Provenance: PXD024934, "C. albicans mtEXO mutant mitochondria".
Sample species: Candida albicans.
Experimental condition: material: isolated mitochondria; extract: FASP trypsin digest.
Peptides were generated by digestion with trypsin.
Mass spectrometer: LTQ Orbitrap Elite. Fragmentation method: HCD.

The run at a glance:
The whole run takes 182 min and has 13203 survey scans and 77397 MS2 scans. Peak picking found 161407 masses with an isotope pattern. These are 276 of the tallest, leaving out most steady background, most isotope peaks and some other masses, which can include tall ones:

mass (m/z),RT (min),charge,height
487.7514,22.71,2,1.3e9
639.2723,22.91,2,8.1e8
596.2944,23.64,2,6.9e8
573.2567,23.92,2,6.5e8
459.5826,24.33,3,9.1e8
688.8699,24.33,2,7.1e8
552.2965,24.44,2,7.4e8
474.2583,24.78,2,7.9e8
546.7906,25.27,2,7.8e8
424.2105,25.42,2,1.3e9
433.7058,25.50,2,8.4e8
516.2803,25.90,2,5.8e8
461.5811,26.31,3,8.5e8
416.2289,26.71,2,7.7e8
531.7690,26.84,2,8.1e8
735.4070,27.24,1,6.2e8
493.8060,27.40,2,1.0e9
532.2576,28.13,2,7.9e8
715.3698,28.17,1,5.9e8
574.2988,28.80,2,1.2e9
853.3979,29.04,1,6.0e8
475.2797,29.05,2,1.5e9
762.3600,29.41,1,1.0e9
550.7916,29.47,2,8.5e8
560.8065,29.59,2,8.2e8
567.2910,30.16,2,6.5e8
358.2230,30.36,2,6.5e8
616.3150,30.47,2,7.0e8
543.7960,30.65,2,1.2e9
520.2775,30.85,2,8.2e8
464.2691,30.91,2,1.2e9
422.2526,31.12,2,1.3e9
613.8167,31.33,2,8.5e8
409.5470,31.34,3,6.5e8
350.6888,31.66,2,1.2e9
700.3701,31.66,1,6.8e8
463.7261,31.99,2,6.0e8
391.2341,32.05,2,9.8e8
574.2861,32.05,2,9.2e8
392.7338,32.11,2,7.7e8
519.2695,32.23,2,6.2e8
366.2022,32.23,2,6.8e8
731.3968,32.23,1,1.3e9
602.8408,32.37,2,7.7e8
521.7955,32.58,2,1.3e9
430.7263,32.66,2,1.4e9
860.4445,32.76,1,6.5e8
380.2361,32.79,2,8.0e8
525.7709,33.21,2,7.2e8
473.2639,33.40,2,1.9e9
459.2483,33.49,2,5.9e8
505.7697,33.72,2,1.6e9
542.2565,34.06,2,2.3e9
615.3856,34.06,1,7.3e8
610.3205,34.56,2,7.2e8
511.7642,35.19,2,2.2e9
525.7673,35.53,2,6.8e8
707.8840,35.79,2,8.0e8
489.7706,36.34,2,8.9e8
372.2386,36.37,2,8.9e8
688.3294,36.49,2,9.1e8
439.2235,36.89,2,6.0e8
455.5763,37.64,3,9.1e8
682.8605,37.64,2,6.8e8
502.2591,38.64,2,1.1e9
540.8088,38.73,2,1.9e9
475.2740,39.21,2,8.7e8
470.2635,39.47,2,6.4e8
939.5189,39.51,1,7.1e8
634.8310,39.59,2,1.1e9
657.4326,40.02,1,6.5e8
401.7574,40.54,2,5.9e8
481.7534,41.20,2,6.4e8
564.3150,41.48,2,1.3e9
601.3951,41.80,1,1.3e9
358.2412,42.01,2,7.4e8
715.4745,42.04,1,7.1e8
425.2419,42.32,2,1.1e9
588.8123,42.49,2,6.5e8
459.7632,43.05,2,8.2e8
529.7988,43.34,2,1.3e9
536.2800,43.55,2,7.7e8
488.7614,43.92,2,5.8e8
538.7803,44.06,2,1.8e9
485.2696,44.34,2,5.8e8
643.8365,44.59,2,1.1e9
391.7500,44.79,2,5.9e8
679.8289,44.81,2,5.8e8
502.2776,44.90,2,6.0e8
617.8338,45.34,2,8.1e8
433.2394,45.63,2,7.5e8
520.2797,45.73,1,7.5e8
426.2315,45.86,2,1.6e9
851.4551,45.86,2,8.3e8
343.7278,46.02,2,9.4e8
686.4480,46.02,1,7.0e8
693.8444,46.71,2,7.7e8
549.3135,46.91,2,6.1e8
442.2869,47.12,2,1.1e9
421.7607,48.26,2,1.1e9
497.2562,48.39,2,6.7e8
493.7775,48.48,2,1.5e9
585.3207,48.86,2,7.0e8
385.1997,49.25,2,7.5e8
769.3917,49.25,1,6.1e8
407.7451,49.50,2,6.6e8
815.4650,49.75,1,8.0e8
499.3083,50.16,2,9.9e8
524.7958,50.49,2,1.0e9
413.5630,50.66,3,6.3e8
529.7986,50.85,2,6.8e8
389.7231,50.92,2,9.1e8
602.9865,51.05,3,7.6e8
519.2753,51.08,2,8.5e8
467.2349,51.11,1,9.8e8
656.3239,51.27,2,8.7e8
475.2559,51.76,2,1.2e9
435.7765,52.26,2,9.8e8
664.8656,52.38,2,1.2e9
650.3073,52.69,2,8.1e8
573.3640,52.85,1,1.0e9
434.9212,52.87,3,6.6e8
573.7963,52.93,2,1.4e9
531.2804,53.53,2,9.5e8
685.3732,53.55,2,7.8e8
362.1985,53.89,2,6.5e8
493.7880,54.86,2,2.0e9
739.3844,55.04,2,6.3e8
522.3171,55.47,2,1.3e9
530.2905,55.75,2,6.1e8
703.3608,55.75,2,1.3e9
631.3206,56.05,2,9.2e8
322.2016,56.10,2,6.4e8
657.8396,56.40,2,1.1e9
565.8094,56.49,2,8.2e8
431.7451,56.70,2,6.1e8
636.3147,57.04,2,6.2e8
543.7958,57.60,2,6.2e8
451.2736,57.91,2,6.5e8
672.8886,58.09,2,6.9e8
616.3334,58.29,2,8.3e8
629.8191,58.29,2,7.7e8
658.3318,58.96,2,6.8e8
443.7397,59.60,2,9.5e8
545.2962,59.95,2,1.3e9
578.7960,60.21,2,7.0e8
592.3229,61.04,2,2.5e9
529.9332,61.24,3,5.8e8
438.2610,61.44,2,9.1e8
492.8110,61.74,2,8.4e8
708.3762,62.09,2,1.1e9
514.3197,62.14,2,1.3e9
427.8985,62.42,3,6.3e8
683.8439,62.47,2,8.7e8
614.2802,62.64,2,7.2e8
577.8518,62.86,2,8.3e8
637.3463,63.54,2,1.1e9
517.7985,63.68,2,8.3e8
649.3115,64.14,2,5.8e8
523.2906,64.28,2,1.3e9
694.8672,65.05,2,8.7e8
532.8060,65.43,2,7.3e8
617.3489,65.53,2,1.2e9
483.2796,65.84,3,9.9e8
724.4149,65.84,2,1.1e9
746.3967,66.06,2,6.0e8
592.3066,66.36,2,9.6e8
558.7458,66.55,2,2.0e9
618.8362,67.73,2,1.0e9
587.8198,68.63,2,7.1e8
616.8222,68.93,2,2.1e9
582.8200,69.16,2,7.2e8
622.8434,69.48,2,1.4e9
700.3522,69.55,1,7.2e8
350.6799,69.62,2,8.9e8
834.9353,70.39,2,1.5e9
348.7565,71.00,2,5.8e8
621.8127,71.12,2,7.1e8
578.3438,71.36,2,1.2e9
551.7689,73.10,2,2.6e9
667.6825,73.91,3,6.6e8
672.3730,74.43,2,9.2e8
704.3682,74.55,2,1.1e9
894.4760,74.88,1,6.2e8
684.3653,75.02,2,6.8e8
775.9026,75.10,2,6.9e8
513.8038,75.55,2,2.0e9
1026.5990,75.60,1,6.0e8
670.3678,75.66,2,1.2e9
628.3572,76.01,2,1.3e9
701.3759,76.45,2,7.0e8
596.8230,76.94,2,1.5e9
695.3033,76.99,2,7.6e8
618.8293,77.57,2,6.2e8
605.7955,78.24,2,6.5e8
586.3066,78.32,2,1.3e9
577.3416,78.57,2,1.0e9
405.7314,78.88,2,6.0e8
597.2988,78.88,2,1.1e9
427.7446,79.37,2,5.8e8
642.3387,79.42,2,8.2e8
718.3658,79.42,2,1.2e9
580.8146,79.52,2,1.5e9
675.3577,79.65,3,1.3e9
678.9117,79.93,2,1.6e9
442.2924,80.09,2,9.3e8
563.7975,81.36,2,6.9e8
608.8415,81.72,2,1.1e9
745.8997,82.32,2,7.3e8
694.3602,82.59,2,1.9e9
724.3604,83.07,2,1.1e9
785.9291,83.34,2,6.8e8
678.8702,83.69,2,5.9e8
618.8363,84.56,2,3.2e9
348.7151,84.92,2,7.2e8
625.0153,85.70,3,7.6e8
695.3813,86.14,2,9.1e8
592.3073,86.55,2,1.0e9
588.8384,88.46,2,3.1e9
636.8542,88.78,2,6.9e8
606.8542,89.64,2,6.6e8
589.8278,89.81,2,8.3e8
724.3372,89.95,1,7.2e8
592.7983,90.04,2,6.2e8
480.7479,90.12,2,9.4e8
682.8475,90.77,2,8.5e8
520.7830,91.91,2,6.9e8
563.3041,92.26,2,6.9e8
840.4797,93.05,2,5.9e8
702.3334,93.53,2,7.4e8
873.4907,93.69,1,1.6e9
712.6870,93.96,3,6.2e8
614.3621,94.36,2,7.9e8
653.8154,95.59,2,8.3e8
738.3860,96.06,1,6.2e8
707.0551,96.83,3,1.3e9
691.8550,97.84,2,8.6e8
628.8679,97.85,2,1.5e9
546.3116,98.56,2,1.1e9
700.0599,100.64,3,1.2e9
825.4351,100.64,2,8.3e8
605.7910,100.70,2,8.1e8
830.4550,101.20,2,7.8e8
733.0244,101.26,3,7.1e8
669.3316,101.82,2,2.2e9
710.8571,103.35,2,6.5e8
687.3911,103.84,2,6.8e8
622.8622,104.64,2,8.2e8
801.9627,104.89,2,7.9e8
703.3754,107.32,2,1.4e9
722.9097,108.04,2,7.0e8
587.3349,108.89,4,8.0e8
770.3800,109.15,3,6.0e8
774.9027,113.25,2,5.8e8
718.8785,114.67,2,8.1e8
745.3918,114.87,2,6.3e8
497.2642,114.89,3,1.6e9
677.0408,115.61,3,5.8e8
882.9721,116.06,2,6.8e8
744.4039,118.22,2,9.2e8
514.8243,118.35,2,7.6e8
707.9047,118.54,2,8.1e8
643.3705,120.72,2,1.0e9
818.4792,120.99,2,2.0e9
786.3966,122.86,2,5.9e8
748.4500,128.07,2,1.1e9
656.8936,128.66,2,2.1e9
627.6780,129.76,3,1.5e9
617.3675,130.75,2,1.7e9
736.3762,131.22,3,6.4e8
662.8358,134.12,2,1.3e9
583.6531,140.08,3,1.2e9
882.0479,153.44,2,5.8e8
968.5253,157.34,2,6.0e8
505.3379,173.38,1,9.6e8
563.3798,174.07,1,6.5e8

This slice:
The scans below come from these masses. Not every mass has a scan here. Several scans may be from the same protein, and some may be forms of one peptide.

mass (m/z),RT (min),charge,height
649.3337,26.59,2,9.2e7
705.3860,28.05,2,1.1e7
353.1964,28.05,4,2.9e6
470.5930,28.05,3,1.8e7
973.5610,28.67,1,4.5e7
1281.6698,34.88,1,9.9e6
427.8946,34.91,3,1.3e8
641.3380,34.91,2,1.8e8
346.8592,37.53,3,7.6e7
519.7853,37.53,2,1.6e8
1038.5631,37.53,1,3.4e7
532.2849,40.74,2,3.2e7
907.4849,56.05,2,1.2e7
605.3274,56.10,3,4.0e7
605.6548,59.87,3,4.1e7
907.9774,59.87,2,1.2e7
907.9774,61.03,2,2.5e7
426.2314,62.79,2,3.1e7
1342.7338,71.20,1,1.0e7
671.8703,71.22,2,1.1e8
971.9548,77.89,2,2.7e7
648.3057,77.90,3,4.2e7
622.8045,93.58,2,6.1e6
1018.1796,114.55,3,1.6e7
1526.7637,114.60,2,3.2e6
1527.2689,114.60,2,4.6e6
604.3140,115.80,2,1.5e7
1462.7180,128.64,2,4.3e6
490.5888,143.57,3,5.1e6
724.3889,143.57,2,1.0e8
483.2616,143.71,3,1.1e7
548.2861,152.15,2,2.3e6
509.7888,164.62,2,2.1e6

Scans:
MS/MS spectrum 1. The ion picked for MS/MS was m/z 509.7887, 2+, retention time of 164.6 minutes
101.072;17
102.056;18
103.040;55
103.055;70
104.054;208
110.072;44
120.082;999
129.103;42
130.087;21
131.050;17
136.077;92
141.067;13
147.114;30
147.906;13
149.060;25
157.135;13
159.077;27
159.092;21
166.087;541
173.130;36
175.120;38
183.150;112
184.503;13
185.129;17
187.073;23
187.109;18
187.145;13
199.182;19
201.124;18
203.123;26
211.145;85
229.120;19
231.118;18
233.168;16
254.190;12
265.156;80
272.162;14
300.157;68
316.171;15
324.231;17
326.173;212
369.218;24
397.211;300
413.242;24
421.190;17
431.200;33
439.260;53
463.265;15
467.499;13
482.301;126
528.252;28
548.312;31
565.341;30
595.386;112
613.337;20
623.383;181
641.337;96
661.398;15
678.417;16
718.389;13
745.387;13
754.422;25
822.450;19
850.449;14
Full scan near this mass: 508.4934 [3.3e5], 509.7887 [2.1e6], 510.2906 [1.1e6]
Labelled peaks:
ion	m/z
y1 +F	166.087
y2 +V	265.156
b2 +IP	211.145
b3 +I	324.231
b4 +D	439.260
b6 +AI	623.383
b7 +M	754.422
a2	183.150
a6	595.386
int AI-CO	157.135
int DA-CO	159.077
int AI	185.129
int DA	187.073
int ID-CO	201.124
int MV-CO	203.123
int ID	229.120
int MV	231.118
int IDA	300.157
int AIM	316.171
int PID	326.173
int PIDA	397.211
int IDAI	413.242
int DAIM	431.200
int PIDAIM	641.337
immonium M	104.054
immonium F	120.082
Match: IPIDAIMVF - 0.98
From: Phosphatidyl synthase (SRG1, A0A1D8PNE5)

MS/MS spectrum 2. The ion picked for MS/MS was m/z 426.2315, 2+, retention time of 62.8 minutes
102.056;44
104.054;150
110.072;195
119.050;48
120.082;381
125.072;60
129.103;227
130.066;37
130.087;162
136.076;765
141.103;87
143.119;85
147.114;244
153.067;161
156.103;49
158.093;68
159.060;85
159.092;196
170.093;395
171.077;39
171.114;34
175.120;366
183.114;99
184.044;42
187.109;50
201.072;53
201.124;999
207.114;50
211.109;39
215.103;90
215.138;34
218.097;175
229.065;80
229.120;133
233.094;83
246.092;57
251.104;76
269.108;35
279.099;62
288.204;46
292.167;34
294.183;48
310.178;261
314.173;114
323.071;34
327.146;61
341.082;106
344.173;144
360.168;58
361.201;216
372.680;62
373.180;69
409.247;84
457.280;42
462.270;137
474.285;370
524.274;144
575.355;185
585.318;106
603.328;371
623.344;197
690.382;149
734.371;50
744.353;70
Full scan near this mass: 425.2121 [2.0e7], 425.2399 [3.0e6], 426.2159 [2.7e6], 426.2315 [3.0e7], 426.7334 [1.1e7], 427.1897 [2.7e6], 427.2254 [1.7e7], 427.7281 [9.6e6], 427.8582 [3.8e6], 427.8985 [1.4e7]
Labelled peaks:
ion	m/z
y1 +K	147.114
y2 +Y	310.178
y3 +V	409.247
y4 +D	524.274
y5 +V	623.344
b2 +DL	229.120
y1-H2O	129.103
y1-NH3	130.087
y2-H2O	292.167
b2-H2O	211.109
a2	201.124
int VDV	314.173
immonium Y	136.076
Match: DLVDVYK - 0.98
From: Phosphatidyl synthase (SRG1, A0A1D8PNE5)

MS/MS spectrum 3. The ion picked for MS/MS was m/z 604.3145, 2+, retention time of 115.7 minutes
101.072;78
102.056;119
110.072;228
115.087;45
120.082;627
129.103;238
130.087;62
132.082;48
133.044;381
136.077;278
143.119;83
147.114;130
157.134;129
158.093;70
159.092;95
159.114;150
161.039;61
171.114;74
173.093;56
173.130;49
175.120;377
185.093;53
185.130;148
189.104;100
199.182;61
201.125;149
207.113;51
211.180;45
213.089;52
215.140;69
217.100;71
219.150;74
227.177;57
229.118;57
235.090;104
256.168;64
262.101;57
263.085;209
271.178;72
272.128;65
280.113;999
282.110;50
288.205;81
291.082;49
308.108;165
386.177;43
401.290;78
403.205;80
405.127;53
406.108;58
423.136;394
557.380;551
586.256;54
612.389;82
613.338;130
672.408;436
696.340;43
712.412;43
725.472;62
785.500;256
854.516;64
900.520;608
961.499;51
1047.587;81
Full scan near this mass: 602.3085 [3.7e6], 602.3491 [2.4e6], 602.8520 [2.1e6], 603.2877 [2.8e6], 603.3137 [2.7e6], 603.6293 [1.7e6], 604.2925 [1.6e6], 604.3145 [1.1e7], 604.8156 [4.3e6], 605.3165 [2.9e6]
Labelled peaks:
ion	m/z
y1 +R	175.120
y2 +L	288.205
y3 +I	401.290
y5 +GV	557.380
y6 +D	672.408
y7 +I	785.500
y8 +D	900.520
y9 +F	1047.587
b2 +C[+57.0215]F	308.108
b3 +D	423.136
y1-NH3	158.093
y2-NH3	271.178
b3-H2O	405.127
a1	133.044
a2	280.113
int IL-CO	199.182
int DI-CO	201.125
int IL	227.177
int DI	229.118
int DGV	272.128
immonium F	120.082
Match: C[+57.0215]FDIDGVILR - 0.99
From: Phosphatidyl synthase (SRG1, A0A1D8PNE5)

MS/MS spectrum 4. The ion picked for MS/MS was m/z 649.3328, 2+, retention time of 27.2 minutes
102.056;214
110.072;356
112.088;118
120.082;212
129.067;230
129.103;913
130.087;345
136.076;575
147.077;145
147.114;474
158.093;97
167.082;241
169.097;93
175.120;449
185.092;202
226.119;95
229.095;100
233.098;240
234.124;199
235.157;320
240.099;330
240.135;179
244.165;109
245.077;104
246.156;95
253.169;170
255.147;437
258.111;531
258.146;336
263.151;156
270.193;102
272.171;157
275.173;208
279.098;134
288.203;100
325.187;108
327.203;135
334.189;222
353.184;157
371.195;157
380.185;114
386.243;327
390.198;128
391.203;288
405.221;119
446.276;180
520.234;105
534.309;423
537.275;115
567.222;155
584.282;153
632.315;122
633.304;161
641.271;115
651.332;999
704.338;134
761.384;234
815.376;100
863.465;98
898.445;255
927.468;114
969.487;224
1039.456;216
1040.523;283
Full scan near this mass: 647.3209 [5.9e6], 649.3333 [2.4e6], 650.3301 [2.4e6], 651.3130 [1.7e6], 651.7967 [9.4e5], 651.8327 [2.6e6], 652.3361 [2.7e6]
Labelled peaks:
ion	m/z
y1 +K	147.114
y3 +PM[+15.9949]	391.203
b2 +EQ	258.111
b3 +I	371.195
y1-H2O	129.103
y1-NH3	130.087
y3-CH4SO	327.203
b2-H2O	240.099
b3-H2O	353.184
a1	102.056
immonium H	110.072
Match: EQIIQGHTPM[+15.9949]K - 0.90
From: Phosphatidyl synthase (SRG1, A0A1D8PNE5)

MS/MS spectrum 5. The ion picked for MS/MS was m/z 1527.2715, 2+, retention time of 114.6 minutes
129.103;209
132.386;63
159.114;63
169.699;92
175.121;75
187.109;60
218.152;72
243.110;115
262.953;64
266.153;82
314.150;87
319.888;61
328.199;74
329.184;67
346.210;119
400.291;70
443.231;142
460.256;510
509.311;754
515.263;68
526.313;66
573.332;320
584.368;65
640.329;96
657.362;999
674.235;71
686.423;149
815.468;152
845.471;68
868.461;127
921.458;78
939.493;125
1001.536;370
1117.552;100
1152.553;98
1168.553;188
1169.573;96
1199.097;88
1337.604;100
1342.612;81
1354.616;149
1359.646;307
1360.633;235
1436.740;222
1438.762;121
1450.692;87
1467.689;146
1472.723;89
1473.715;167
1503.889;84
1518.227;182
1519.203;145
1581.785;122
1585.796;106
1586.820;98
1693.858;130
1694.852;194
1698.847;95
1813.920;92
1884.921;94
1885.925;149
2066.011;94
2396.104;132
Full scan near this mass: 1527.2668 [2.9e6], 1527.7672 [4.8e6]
Labelled peaks:
ion	m/z
y2 +AK	218.152
y3 +Q	346.210
y4 +N	460.256
y5 +I	573.332
y6 +I	686.423
y7 +E	815.468
y9 +GE	1001.536
y12 +NED	1359.646
y13 +I	1472.723
y14 +L	1585.796
y16 +DI	1813.920
y17 +A	1884.921
b6	657.362
b8 +PN	868.461
b9 +A	939.493
b11 +ND	1168.553
b13 +AD	1354.616
b14 +I	1467.689
b16 +LI	1693.858
y1-H2O	129.103
y3-H2O	328.199
y3-NH3	329.184
y4-NH3	443.231
y12-NH3	1342.612
b6-NH3	640.329
b13-NH3	1337.604
b14-NH3	1450.692
p-NH3²⁺	1518.227
int SV-CO	159.114
int SV	187.109
int NQ	243.110
int NQA	314.150
y13+i	1473.715
b16+i	1694.852
y17+i	1885.925
Match: KLSVNDPNANDADILINEDGEEIINQAK at M+1 - 0.98
From: Phosphatidyl synthase (SRG1, A0A1D8PNE5)

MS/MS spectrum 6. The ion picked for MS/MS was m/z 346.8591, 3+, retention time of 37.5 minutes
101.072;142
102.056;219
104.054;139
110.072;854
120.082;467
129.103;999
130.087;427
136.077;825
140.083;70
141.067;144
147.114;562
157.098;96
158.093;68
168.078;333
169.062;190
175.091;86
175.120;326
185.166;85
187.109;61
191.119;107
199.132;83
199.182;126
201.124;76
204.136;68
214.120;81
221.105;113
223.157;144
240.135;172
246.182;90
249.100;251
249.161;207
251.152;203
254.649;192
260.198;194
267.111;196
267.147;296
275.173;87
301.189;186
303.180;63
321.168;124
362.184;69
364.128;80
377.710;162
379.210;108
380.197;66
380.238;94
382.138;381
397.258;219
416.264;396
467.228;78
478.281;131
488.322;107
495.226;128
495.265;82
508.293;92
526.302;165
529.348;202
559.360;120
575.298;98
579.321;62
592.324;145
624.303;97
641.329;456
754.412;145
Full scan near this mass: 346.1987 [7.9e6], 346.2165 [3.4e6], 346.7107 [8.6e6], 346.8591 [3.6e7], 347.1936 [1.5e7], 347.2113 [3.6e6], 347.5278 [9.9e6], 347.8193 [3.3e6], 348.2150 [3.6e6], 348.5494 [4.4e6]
Labelled peaks:
ion	m/z
y1 +K	147.114
y2 +L	260.198
y3 +H	397.258
y3²⁺	199.132
y4 +E	526.302
y5 +D	641.329
y5²⁺	321.168
y6 +L	754.412
y6²⁺	377.710
y1-H2O	129.103
y1-NH3	130.087
y4-H2O	508.293
y4-H2O²⁺	254.649
b2-H2O	168.078
b2-NH3	169.062
b3-H2O	267.147
b6-H2O	624.303
a1	101.072
a2	158.093
int EHL-H2O	362.184
int DEH-H2O	364.128
int EHL	380.197
int DEH	382.138
int LDEH	495.226
immonium E	102.056
immonium H	110.072
Match: QGVLDEHLK - 0.99
From: Phosphatidyl synthase (SRG1, A0A1D8PNE5)

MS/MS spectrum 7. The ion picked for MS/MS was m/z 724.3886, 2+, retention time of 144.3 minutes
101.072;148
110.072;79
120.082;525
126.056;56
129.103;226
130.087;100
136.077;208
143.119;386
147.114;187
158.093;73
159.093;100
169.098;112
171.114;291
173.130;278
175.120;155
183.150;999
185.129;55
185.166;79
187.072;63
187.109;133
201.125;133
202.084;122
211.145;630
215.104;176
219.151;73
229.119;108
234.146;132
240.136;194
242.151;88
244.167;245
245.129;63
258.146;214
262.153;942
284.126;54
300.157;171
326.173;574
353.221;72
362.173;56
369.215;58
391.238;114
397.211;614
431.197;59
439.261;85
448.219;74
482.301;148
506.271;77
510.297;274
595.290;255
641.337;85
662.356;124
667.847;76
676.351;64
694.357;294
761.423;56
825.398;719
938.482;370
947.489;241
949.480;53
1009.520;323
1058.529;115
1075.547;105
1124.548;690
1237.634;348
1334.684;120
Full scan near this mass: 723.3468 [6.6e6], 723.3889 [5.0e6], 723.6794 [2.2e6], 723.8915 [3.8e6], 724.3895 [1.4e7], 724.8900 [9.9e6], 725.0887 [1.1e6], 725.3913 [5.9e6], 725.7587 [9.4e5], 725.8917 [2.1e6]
Against scan 1, the neutral mass is about 429.20 Da heavier. Shared peaks include scan 1's b2 and b4. Moved by the same mass: that scan's y1 to 595.290 (y5 here), y2 to 694.357 (y6 here).
Labelled peaks:
ion	m/z
y1 +R	175.120
y2 +S	262.153
y4 +AD	448.219
y5 +F	595.290
y6 +V	694.357
y7 +M	825.398
y8 +I	938.482
y9 +A	1009.520
y10 +D	1124.548
y11 +I	1237.634
y12 +P	1334.684
y12²⁺	667.847
b2 +IP	211.145
b4 +ID	439.261
b5 +A	510.297
y1-NH3	158.093
y2-NH3	245.129
y6-H2O	676.351
a2	183.150
a5	482.301
int AI	185.129
int DA	187.072
int ID-CO	201.125
int ID	229.119
int IDA	300.157
int PID	326.173
int PIDA	397.211
int DAIM	431.197
int PIDAIM	641.337
immonium F	120.082
Match: IPIDAIMVFADSR - 0.99
From: Phosphatidyl synthase (SRG1, A0A1D8PNE5)

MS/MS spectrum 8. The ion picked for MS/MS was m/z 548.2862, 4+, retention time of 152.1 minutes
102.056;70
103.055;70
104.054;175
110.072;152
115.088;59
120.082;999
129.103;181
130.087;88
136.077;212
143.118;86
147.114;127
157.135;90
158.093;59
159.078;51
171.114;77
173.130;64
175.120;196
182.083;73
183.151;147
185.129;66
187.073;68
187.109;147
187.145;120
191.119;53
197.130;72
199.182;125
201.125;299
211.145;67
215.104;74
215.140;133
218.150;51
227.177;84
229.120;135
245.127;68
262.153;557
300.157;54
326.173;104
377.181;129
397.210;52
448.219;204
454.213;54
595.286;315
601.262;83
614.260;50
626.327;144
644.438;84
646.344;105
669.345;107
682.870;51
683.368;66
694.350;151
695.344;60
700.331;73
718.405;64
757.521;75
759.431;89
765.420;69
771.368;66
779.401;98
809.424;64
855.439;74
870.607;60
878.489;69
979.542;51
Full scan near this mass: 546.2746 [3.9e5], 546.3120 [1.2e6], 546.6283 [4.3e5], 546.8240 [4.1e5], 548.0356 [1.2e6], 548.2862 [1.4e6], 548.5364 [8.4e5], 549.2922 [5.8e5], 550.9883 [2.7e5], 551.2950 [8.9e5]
Labelled peaks:
ion	m/z
y1 +R	175.120
y2 +S	262.153
y3 +D	377.181
y4 +A	448.219
y5 +F	595.286
y6 +V	694.350
b2 +DV	215.104
b5 +DFH	614.260
b7 +KI	855.439
b11²⁺	626.327
b12²⁺ +I	682.870
y1-NH3	158.093
y2-NH3	245.127
a2	187.109
int AI-CO	157.135
int DA-CO	159.078
int IP-CO	183.151
int AI	185.129
int DA	187.073
int ID-CO	201.125
int IP	211.145
int ID	229.120
int IDA	300.157
int PID	326.173
int PIDA	397.210
immonium M	104.054
immonium H	110.072
immonium F	120.082
b12²⁺+i	683.368
Match: DVDFHKIPIDAIMVFADSR at M+1 - 0.99
From: Phosphatidyl synthase (SRG1, A0A1D8PNE5)

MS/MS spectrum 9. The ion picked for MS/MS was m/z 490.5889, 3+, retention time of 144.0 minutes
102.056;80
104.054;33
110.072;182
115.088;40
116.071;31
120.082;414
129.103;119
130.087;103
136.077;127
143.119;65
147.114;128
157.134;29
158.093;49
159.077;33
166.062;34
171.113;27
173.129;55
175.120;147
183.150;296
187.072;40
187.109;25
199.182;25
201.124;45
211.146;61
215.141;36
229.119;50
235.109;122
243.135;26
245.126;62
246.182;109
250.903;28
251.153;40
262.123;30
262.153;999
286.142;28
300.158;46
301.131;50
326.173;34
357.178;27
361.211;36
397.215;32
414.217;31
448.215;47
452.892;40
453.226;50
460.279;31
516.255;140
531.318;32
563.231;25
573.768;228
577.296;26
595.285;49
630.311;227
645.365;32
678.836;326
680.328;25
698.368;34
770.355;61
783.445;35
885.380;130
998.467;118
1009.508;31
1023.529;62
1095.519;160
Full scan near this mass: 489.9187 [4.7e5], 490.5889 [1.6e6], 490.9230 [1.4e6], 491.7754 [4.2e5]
Compared with scan 7, this peptide measures about 21.98 Da heavier. Recurring here: scan 7's b2, y1, y2, y4, y5 and y9. Shifted by that mass, divided by the ion's charge: scan 7's y12²⁺ to 678.836.
Labelled peaks:
ion	m/z
y1 +R	175.120
y2 +S	262.153
y4 +AD	448.215
y5 +F	595.285
y9	1009.508
y10²⁺ +D[+21.9819]	573.768
y11²⁺ +I	630.311
y12²⁺ +P	678.836
y12³⁺	452.892
b2 +IP	211.146
b6	645.365
y1-NH3	158.093
y2-NH3	245.126
a2	183.150
int AD-CO	159.077
int AD	187.072
immonium M	104.054
immonium F	120.082
y12³⁺+i	453.226
Match: IPIDAIMVFADSR, carrying a sodium ion in place of a proton (+21.982 Da) at an undetermined site - 0.90
From: Phosphatidyl synthase (SRG1, A0A1D8PNE5)

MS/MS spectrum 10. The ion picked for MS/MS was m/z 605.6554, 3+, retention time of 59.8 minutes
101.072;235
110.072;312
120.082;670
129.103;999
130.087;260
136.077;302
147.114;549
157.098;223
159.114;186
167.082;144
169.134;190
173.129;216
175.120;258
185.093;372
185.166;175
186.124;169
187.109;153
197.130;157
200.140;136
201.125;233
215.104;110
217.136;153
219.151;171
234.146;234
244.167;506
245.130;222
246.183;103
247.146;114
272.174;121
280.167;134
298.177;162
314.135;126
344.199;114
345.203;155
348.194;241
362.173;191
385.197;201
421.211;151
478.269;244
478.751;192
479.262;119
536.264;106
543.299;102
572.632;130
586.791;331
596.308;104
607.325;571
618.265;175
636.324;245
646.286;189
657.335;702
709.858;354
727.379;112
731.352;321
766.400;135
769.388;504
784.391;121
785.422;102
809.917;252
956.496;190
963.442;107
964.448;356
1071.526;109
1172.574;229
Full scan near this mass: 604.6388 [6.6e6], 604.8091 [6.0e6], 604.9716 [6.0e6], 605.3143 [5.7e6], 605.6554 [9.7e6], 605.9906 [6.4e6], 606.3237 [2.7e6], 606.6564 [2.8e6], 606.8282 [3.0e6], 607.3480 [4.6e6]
Labelled peaks:
ion	m/z
y1 +R	175.120
y5	657.335
y9	956.496
y9²⁺	478.751
y10 +N[+0.9840]	1071.526
y10²⁺	536.264
y11 +T	1172.574
y11²⁺	586.791
y12²⁺ +V	636.324
y13²⁺ +F	709.858
y14²⁺ +I	766.400
y15²⁺ +S	809.917
y16³⁺ +P	572.632
b2 +VP	197.130
a2	169.134
int PSI-H2O	280.167
int PSI	298.177
int SIF	348.194
immonium Q	101.072
immonium F	120.082
Match: VPSIFVTN[+0.9840]GGGKPEQQR - 0.99
From: Phosphatidyl synthase (SRG1, A0A1D8PNE5)

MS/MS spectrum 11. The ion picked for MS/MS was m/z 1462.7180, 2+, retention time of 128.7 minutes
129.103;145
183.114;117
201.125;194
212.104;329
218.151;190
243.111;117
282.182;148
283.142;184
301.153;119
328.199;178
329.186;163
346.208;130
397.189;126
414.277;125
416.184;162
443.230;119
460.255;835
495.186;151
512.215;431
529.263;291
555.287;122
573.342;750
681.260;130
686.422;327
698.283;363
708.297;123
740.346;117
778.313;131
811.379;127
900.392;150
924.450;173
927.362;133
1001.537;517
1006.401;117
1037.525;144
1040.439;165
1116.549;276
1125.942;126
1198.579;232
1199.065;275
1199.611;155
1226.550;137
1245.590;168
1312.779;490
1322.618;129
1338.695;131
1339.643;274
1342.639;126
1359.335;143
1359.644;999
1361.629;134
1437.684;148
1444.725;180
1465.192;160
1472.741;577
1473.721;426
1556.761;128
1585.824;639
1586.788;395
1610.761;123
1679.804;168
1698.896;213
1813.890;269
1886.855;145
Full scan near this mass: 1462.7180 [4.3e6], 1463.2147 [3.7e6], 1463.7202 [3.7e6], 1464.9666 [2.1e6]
Labelled peaks:
ion	m/z
y2 +AK	218.151
y3 +Q	346.208
y4 +N	460.255
y5 +I	573.342
y6 +I	686.422
y9 +GEE	1001.537
y10 +D	1116.549
y11 +E	1245.590
y12 +N	1359.644
y13 +I	1472.741
y14 +L	1585.824
y15 +I	1698.896
y16 +D	1813.890
y22²⁺	1198.579
b2 +LS	201.125
b5 +VND	529.263
b7 +PN	740.346
b8 +A	811.379
b12	1226.550
b16	1679.804
y1-H2O	129.103
y3-H2O	328.199
y3-NH3	329.186
y4-NH3	443.230
y12-NH3	1342.639
b2-H2O	183.114
b3-H2O	282.182
int PN	212.104
int NQ	243.111
int PNA	283.142
int SVN	301.153
int PNAND	512.215
Match: LSVNDPNANDADILINEDGEEIINQAK - 0.99
From: Phosphatidyl synthase (SRG1, A0A1D8PNE5)

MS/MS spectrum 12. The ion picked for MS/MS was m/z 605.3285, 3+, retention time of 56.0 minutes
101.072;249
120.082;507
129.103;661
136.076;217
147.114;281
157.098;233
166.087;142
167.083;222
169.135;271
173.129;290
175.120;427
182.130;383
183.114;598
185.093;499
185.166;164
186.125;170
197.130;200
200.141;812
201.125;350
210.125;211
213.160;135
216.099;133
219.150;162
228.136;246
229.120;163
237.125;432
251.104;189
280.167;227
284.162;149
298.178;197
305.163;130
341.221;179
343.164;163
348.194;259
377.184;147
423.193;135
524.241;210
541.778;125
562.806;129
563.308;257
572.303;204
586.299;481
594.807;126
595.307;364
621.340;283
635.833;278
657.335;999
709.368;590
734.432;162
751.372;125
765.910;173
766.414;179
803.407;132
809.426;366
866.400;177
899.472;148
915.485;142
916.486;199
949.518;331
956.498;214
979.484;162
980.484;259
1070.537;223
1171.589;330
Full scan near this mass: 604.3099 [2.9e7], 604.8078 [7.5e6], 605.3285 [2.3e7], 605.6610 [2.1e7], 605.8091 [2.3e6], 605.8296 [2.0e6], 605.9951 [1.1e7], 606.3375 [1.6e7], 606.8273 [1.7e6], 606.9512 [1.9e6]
Compared with scan 10, this peptide measures about 0.98 Da lighter. Shared peaks include that scan's b2, y1, y5 and y9. Shifted by that mass, divided by the ion's charge: scan 10's y10 to 1070.537, y11 to 1171.589, y11²⁺ to 586.299, y12²⁺ to 635.833, y13²⁺ to 709.368.
Labelled peaks:
ion	m/z
y1 +R	175.120
y5	657.335
y8 +GGK	899.472
y9 +G	956.498
y10 +N	1070.537
y11 +T	1171.589
y11²⁺	586.299
y12²⁺ +V	635.833
y13²⁺ +F	709.368
y14²⁺ +I	765.910
y15²⁺ +S	809.426
y16³⁺ +P	572.303
b2 +VP	197.130
b3 +S	284.162
a2	169.135
int PSI-H2O	280.167
int PSI	298.178
int SIF	348.194
immonium Q	101.072
immonium F	120.082
y14²⁺+i	766.414
Match: VPSIFVTNGGGKPEQQR - 0.99
From: Phosphatidyl synthase (SRG1, A0A1D8PNE5)

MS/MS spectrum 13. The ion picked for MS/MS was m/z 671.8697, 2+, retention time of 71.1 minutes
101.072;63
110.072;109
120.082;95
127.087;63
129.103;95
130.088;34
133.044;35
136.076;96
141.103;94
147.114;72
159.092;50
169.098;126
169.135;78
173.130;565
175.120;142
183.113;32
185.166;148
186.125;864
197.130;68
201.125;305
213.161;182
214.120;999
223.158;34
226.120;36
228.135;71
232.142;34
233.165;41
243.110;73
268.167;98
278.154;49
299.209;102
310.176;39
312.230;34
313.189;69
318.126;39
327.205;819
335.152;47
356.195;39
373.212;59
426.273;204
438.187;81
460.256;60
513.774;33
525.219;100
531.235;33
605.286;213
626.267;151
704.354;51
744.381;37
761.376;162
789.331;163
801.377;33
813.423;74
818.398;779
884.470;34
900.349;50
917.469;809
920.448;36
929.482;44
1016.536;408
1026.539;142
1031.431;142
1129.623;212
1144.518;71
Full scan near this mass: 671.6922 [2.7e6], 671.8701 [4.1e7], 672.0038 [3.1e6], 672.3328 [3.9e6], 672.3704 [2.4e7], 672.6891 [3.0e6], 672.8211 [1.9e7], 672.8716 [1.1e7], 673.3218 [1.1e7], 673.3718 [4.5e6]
Labelled peaks:
ion	m/z
y1 +R	175.120
y2 +C[+57.0215]	335.152
y5 +GNV	605.286
y6 +V	704.354
y7 +G	761.376
y8 +G	818.398
y9 +V	917.469
y10 +V	1016.536
y11 +L	1129.623
b2 +NV	214.120
b3 +L	327.205
b4 +V	426.273
y2-NH3	318.126
y4-NH3	531.235
y8-NH3	801.377
b3-NH3	310.176
a2	186.125
a3	299.209
int VL-CO	185.166
int VL	213.161
int VLV	312.230
int VVGG	313.189
immonium C(cam)	133.044
Match: NVLVVGGVGNVC[+57.0215]R - 0.99
From: Phosphatidyl synthase (SRG1, A0A1D8PNE5)
Probably mixed in: SIINQYTSC[+57.0215]MK, 2+, precursor 672.82. Ions: y1 147.114, b2 201.125, y2 278.154, y3 438.187, y4 525.219, y5 626.267, y6 789.331, y8 1031.431, y9 1144.518

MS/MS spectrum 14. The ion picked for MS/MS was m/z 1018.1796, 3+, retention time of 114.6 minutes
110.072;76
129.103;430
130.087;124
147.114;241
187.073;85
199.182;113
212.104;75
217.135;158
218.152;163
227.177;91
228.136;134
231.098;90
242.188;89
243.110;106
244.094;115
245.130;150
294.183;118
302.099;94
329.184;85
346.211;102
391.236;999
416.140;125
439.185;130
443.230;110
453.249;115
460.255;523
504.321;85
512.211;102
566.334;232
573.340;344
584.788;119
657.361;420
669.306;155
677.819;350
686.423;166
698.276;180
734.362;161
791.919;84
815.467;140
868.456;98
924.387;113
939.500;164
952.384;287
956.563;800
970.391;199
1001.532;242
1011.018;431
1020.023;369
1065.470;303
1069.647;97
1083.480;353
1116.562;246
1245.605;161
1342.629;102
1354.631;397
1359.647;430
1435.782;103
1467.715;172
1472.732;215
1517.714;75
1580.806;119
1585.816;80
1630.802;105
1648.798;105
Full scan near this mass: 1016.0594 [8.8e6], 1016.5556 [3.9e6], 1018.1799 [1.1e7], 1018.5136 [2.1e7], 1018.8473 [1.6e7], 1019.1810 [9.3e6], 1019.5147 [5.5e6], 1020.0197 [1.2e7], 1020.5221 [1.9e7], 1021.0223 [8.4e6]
Relative to scan 11, this peptide measures about 128.10 Da heavier. Shared peaks include that scan's y5, y6, y9, y10, y11, y12, y13 and y14. Shifted by that mass: scan 11's b5 to 657.361 (b6 here), b7 to 868.456 (b8 here), b12 to 1354.631 (b13 here).
Labelled peaks:
ion	m/z
y1 +K	147.114
y2 +A	218.152
y3 +Q	346.211
y4 +N	460.255
y5 +I	573.340
y6 +I	686.423
y7 +E	815.467
y9 +GE	1001.532
y10 +D	1116.562
y11 +E	1245.605
y12 +N	1359.647
y13 +I	1472.732
y14 +L	1585.816
b2 +KL	242.188
b6	657.361
b6²⁺	329.184
b8 +PN	868.456
b9 +A	939.500
b11²⁺ +ND	584.788
b13 +AD	1354.631
b13²⁺	677.819
b14 +I	1467.715
b14²⁺	734.362
b15 +L	1580.806
y1-H2O	129.103
y1-NH3	130.087
y4-NH3	443.230
y12-NH3	1342.629
b13-NH3²⁺	669.306
int DA	187.073
int IL-CO	199.182
int PN	212.104
int IL	227.177
int IN	228.136
int NQ	243.110
int NE	244.094
int DAD	302.099
int PNAND	512.211
Match: KLSVNDPNANDADILINEDGEEIINQAK - 0.99
From: Phosphatidyl synthase (SRG1, A0A1D8PNE5)

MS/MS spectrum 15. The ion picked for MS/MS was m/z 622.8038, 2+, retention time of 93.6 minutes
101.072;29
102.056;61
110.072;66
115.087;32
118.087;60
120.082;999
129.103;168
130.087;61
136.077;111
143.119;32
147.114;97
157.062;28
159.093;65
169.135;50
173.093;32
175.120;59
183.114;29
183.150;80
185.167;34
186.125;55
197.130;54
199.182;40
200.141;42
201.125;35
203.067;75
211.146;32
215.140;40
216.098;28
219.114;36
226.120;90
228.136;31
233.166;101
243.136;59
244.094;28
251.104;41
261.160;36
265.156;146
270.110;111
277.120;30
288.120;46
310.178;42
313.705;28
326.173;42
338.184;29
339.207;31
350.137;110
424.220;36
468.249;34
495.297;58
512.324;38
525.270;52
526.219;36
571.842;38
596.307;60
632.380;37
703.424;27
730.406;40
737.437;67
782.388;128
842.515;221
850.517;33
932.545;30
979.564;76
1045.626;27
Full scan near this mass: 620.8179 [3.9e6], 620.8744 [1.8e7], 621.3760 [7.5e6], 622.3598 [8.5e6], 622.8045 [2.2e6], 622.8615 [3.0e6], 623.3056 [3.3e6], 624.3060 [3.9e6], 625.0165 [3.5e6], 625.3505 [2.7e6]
Labelled peaks:
ion	m/z
y1 +K	147.114
y2 +Y	310.178
y3 +N	424.220
y4 +T	525.270
y5 +A	596.307
y6 +W	782.388
b2 +SD	203.067
b3 +F	350.137
y1-H2O	129.103
y1-NH3	130.087
int AT	173.093
int TN	216.098
int FI-CO	233.166
int FI	261.160
immonium F	120.082
immonium Y	136.077
immonium W	159.093
Match: SDFIWATNYK - 0.99
From: Phosphatidyl synthase (SRG1, A0A1D8PNE5)

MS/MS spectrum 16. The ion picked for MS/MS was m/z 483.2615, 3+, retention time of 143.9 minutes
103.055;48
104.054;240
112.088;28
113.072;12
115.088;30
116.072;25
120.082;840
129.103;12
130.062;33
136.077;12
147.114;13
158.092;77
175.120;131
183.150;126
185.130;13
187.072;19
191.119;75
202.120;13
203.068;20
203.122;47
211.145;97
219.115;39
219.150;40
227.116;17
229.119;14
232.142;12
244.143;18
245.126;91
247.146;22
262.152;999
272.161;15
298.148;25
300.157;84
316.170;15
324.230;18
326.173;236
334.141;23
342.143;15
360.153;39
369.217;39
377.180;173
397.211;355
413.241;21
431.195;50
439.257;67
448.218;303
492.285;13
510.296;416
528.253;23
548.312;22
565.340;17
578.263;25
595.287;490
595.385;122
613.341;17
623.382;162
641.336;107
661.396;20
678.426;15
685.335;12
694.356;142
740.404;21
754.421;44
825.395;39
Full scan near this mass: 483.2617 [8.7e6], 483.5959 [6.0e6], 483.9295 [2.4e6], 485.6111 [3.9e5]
The same neutral mass as scan 7, in a different charge state and at about the same time. The peaks in common include that scan's b4, b5, y1, y2, y4, y5, y6 and y7.
Labelled peaks:
ion	m/z
y1 +R	175.120
y2 +S	262.152
y3 +D	377.180
y4 +A	448.218
y5 +F	595.287
y5²⁺	298.148
y6 +V	694.356
y7 +M	825.395
b2 +IP	211.145
b3 +I	324.230
b4 +D	439.257
b5 +A	510.296
b6 +I	623.382
b7 +M	754.421
y1-NH3	158.092
y2-H2O	244.143
y2-NH3	245.126
y3-NH3	360.153
y4-NH3	431.195
y5-NH3	578.263
b5-H2O	492.285
a2	183.150
a6	595.385
int AI	185.130
int DA	187.072
int FA-CO	191.119
int DS	203.068
int FA	219.115
int VF-CO	219.150
int ID	229.119
int VF	247.146
int IDA	300.157
int AIM	316.170
int PID	326.173
int FAD	334.141
int PIDA	397.211
int IDAI	413.241
int PIDAIM	641.336
immonium M	104.054
immonium R-NH3	112.088
immonium F	120.082
Match: IPIDAIMVFADSR - 0.99
From: Phosphatidyl synthase (SRG1, A0A1D8PNE5)

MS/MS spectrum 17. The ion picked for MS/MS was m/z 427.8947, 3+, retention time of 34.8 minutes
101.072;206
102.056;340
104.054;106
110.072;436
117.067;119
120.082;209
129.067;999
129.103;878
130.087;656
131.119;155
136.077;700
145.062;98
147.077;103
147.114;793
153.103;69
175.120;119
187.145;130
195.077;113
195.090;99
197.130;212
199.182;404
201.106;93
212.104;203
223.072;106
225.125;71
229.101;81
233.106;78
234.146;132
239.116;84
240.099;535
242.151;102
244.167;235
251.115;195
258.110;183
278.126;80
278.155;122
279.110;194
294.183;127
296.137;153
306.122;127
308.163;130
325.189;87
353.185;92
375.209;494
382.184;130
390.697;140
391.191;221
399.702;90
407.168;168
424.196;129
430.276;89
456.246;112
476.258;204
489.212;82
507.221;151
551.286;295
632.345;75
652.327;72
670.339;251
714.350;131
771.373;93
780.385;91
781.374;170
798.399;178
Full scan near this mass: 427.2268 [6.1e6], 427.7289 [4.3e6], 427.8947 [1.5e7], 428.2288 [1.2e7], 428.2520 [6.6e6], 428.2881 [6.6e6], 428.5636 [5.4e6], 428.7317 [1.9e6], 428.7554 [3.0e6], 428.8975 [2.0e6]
Compared with scan 4, the neutral mass is about 15.99 Da lighter. Recurring here: that scan's b2 and y1. Moved by the same mass: that scan's y3 to 375.209.
Labelled peaks:
ion	m/z
y1 +K	147.114
y2 +M	278.155
y3 +P	375.209
y4 +T	476.258
y6 +GH	670.339
y7 +Q	798.399
y7²⁺	399.702
y8²⁺ +I	456.246
b2 +EQ	258.110
y1-H2O	129.103
y1-NH3	130.087
y7-H2O	780.385
y7-NH3	781.374
y7-H2O²⁺	390.697
y7-NH3²⁺	391.191
b2-H2O	240.099
b3-H2O	353.185
a1	102.056
int GHT-H2O	278.126
int GHT	296.137
int QGHT	424.196
immonium Q	101.072
immonium M	104.054
immonium H	110.072
Match: EQIIQGHTPMK - 0.99
From: Phosphatidyl synthase (SRG1, A0A1D8PNE5)

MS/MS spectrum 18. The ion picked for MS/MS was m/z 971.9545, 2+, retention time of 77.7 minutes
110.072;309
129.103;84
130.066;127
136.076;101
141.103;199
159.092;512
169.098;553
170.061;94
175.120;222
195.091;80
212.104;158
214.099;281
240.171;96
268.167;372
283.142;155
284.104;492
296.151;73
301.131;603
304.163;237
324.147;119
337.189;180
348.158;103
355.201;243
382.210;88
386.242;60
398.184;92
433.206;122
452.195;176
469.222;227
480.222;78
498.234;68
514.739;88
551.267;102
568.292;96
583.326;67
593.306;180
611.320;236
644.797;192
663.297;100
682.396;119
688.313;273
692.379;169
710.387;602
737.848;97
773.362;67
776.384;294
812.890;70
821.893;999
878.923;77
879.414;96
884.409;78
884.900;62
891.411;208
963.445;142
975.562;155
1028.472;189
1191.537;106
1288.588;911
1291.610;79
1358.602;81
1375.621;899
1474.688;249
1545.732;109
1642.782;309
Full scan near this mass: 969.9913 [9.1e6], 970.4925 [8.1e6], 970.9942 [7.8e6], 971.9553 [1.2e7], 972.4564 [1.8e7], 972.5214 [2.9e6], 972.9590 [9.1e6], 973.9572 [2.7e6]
Labelled peaks:
ion	m/z
y1 +R	175.120
y2 +E	304.163
y3 +E	433.206
y5 +TE	663.297
y6 +L	776.384
y7 +D	891.411
y8 +H	1028.472
y8²⁺	514.739
y9 +Y	1191.537
y10 +P	1288.588
y10²⁺	644.797
y11 +S	1375.621
y11²⁺	688.313
y12 +V	1474.688
y12²⁺	737.848
y13 +A	1545.732
y13²⁺	773.362
y14 +P	1642.782
y14²⁺	821.893
y15²⁺ +N	878.923
b2 +WN	301.131
b3 +P	398.184
b4 +A	469.222
b5 +V	568.292
b15²⁺	884.900
y11-NH3	1358.602
y14-H2O²⁺	812.890
b2-NH3	284.104
b4-NH3	452.195
b5-NH3	551.267
p-NH3²⁺	963.445
int PA-CO	141.103
int PA	169.098
int NP	212.104
int PAV	268.167
int NPA	283.142
int SPY	348.158
int PAVS	355.201
int NPAV	382.210
immonium H	110.072
immonium Y	136.076
immonium W	159.092
Match: WNPAVSPYHDLTEEER - 0.99
From: Phosphatidyl synthase (SRG1, A0A1D8PNE5)

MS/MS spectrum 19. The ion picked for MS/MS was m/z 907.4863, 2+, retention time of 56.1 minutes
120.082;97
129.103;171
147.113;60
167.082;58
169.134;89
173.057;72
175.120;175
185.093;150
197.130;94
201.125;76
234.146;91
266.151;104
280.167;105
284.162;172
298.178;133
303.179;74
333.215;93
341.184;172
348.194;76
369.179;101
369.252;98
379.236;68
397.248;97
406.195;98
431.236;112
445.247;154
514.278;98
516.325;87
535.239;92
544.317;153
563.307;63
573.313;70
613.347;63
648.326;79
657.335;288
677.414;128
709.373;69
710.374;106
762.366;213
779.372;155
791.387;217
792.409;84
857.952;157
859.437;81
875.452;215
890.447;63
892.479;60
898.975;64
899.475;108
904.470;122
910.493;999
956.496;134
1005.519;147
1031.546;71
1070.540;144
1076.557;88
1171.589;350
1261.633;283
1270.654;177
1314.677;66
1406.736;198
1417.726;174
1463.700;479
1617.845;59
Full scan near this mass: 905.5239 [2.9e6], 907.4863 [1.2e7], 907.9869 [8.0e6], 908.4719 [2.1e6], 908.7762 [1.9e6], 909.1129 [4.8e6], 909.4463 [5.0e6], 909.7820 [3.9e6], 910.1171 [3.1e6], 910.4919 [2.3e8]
Same neutral mass as scan 12, at another charge and at about the same time. Shared peaks include that scan's b3, y1, y5, y8, y9, y10, y11 and y13²⁺.
Labelled peaks:
ion	m/z
y1 +R	175.120
y2 +Q	303.179
y3 +Q	431.236
y5 +PE	657.335
y8 +GGK	899.475
y9 +G	956.496
y10 +N	1070.540
y11 +T	1171.589
y12 +V	1270.654
y13 +F	1417.726
y13²⁺	709.373
y15 +SI	1617.845
y16²⁺ +P	857.952
b2 +VP	197.130
b3 +S	284.162
b4 +I	397.248
b5 +F	544.317
b3-H2O	266.151
b4-H2O	379.236
a2	169.134
a4	369.252
p-NH3²⁺	898.975
int PSI-H2O	280.167
int PSI	298.178
int SIF	348.194
int PSIF	445.247
immonium F	120.082
Match: VPSIFVTNGGGKPEQQR - 0.99
From: Phosphatidyl synthase (SRG1, A0A1D8PNE5)

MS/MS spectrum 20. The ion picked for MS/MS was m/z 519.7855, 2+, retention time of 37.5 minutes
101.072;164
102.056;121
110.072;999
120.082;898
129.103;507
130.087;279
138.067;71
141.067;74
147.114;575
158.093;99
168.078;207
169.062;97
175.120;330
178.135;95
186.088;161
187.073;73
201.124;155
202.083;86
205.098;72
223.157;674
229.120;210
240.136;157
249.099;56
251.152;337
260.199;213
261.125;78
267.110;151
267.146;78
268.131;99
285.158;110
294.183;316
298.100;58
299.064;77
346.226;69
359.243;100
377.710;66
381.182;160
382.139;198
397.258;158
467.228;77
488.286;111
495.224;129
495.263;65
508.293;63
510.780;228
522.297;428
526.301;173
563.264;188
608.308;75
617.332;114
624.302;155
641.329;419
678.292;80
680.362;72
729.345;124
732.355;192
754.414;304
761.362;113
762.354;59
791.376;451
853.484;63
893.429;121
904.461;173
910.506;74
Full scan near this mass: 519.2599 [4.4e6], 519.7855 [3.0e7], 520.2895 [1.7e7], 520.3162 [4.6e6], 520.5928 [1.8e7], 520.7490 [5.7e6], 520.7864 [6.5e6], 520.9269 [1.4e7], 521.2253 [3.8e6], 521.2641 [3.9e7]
The same neutral mass as scan 6, at another charge and at about the same time. Shared peaks include that scan's y1, y2, y3, y4, y5, y6 and y6²⁺.
Labelled peaks:
ion	m/z
y1 +K	147.114
y2 +L	260.199
y3 +H	397.258
y4 +E	526.301
y5 +D	641.329
y6 +L	754.414
y6²⁺	377.710
y7 +V	853.484
y8 +G	910.506
b2 +QG	186.088
b3 +V	285.158
y1-H2O	129.103
y1-NH3	130.087
y4-H2O	508.293
b2-H2O	168.078
b2-NH3	169.062
b3-H2O	267.146
b3-NH3	268.131
b5-H2O	495.263
b6-H2O	624.302
b7-H2O	761.362
b7-H2O²⁺	381.182
a1	101.072
a2	158.093
p-H2O²⁺	510.780
int LD-CO	201.124
int HL-CO	223.157
int LD	229.120
int EH-H2O	249.099
int HL	251.152
int EH	267.110
int DEH	382.139
int LDEH	495.224
immonium E	102.056
immonium H	110.072
Match: QGVLDEHLK - 0.99
From: Phosphatidyl synthase (SRG1, A0A1D8PNE5)

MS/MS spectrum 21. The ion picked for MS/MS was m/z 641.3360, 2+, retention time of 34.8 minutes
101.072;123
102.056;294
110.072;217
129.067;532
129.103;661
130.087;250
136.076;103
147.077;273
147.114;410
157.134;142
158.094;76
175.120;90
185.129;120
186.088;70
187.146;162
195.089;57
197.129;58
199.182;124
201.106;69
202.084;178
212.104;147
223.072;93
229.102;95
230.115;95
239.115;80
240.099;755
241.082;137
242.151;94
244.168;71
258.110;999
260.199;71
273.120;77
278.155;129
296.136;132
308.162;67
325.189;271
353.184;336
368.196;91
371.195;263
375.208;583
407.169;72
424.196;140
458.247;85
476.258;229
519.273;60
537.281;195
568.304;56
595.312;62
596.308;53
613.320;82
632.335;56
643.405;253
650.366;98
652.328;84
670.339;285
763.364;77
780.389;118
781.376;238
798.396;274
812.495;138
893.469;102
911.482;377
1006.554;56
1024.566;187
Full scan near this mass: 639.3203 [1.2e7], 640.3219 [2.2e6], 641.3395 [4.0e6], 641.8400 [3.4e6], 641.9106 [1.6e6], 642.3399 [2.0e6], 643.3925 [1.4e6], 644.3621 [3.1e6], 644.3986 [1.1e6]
The same neutral mass as scan 17, at another charge and at about the same time. The peaks in common include that scan's b2, y1, y2, y3, y4, y6 and y7.
Labelled peaks:
ion	m/z
y1 +K	147.114
y2 +M	278.155
y3 +P	375.208
y4 +T	476.258
y5 +H	613.320
y6 +G	670.339
y7 +Q	798.396
y8 +I	911.482
y9 +I	1024.566
b2 +EQ	258.110
b3 +I	371.195
y1-H2O	129.103
y1-NH3	130.087
y4-H2O	458.247
y7-H2O	780.389
y7-NH3	781.376
y8-H2O	893.469
y9-H2O	1006.554
y10-NH3²⁺	568.304
b2-H2O	240.099
b2-NH3	241.082
b3-H2O	353.184
b5-NH3	595.312
b6-NH3	652.328
a1	102.056
a2	230.115
p-H2O²⁺	632.335
int QG-CO	158.094
int QG	186.088
int GH	195.089
int PM-CO	201.106
int PM	229.102
int HT	239.115
int QI	242.151
int GHT	296.136
int QGHT	424.196
immonium Q	101.072
immonium H	110.072
Match: EQIIQGHTPMK - 0.99
From: Phosphatidyl synthase (SRG1, A0A1D8PNE5)

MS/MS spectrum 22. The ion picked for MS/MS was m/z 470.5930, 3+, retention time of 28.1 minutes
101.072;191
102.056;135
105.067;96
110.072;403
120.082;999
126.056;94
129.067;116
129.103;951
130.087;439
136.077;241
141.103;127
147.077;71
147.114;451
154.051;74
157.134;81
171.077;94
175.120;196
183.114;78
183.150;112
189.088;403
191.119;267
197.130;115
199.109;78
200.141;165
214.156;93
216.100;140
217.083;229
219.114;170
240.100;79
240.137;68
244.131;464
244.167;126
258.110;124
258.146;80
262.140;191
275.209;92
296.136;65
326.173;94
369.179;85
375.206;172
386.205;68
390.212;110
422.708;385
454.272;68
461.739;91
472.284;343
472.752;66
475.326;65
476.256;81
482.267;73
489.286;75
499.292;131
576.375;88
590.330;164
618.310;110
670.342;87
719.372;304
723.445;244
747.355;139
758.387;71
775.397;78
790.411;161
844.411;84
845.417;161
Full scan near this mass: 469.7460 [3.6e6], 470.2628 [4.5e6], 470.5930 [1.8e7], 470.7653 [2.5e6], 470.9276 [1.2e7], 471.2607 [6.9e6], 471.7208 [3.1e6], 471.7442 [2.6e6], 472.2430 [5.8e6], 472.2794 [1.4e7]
Against scan 17, this peptide measures about 128.09 Da heavier. Recurring here: that scan's y1, y3, y4 and y6. Moved by the same mass: scan 17's b2 to 386.205 (b3 here).
Labelled peaks:
ion	m/z
y1 +K	147.114
y3 +PM	375.206
y4 +T	476.256
y6 +GH	670.342
b2 +KE	258.146
b3 +Q	386.205
b4 +I	499.292
y1-H2O	129.103
y1-NH3	130.087
b2-H2O	240.137
b3-NH3	369.179
b4-NH3	482.267
immonium Q	101.072
immonium E	102.056
immonium H	110.072
Match: KEQIIQGHTPMK - 0.99
From: Phosphatidyl synthase (SRG1, A0A1D8PNE5)

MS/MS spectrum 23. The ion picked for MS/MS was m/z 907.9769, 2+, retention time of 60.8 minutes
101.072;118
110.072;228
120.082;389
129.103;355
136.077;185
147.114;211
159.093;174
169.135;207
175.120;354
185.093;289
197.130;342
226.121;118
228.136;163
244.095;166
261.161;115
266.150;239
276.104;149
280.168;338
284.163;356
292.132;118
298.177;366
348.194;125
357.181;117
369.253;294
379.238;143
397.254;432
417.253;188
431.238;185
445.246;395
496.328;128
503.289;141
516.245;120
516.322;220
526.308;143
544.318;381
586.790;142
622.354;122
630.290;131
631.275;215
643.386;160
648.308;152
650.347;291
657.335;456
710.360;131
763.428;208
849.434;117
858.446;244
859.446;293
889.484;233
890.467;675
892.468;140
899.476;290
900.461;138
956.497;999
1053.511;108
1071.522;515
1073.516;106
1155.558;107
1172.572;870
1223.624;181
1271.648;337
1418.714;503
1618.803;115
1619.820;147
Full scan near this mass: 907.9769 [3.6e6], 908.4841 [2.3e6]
Same neutral mass as scan 10, at another charge. Shared peaks include that scan's b2, y1, y5, y9, y10, y11 and y11²⁺.
Labelled peaks:
ion	m/z
y1 +R	175.120
y3 +QQ	431.238
y5 +PE	657.335
y8 +GGK	899.476
y9 +G	956.497
y10 +N[+0.9840]	1071.522
y11 +T	1172.572
y11²⁺	586.790
y12 +V	1271.648
y13 +F	1418.714
y16²⁺ +PSI	858.446
b2 +VP	197.130
b3 +S	284.163
b5 +IF	544.318
b6 +V	643.386
y10-H2O	1053.511
y16-H2O²⁺	849.434
b3-H2O	266.150
b4-H2O	379.238
b5-H2O	526.308
a2	169.135
a5	516.322
int PS	185.093
int IF	261.161
int PSI-H2O	280.168
int PSI	298.177
int SIF	348.194
int PSIF	445.246
immonium Q	101.072
immonium F	120.082
Match: VPSIFVTN[+0.9840]GGGKPEQQR - 0.99
From: Phosphatidyl synthase (SRG1, A0A1D8PNE5)

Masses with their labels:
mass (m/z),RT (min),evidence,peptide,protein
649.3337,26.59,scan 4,EQIIQGHTPM[+15.9949]K,SRG1
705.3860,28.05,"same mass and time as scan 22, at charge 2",KEQIIQGHTPMK,SRG1
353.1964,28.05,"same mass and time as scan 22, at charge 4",KEQIIQGHTPMK,SRG1
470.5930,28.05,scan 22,KEQIIQGHTPMK,SRG1
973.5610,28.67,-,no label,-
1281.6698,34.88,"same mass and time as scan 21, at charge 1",EQIIQGHTPMK,SRG1
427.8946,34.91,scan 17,EQIIQGHTPMK,SRG1
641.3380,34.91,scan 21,EQIIQGHTPMK,SRG1
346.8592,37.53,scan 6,QGVLDEHLK,SRG1
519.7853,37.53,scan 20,QGVLDEHLK,SRG1
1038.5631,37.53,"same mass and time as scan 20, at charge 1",QGVLDEHLK,SRG1
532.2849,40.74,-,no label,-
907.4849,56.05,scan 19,VPSIFVTNGGGKPEQQR,SRG1
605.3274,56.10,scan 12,VPSIFVTNGGGKPEQQR,SRG1
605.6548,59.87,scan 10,VPSIFVTN[+0.9840]GGGKPEQQR,SRG1
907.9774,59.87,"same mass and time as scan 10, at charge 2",VPSIFVTN[+0.9840]GGGKPEQQR,SRG1
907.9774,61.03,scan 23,VPSIFVTN[+0.9840]GGGKPEQQR,SRG1
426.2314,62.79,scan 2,DLVDVYK,SRG1
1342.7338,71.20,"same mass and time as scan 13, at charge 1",NVLVVGGVGNVC[+57.0215]R,SRG1
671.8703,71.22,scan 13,NVLVVGGVGNVC[+57.0215]R,SRG1
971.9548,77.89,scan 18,WNPAVSPYHDLTEEER,SRG1
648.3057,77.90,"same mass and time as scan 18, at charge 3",WNPAVSPYHDLTEEER,SRG1
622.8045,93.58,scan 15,SDFIWATNYK,SRG1
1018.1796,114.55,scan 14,KLSVNDPNANDADILINEDGEEIINQAK,SRG1
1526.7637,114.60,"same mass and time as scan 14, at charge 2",KLSVNDPNANDADILINEDGEEIINQAK,SRG1
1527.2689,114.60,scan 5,KLSVNDPNANDADILINEDGEEIINQAK at M+1,SRG1
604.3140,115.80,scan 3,C[+57.0215]FDIDGVILR,SRG1
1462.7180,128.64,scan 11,LSVNDPNANDADILINEDGEEIINQAK,SRG1
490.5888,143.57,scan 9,"IPIDAIMVFADSR plus a sodium ion in place of a proton (+21.982 Da), site not determined",SRG1
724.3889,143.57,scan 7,IPIDAIMVFADSR,SRG1
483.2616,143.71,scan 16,IPIDAIMVFADSR,SRG1
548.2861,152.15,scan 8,DVDFHKIPIDAIMVFADSR at M+1,SRG1
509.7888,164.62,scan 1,IPIDAIMVF,SRG1

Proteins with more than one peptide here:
- Scans 1, 2, 3, 4, 5, 6, 7, 8, 9, 10, 11, 12, 13, 14, 15, 16, 17, 18, 19, 20, 21, 22 and 23: 14 peptides of Phosphatidyl synthase (SRG1, A0A1D8PNE5). These scans cover residues 114-123, 148-164, 178-209, 229-244, 249-267, 305-314 and 364-400 of its 597 residues.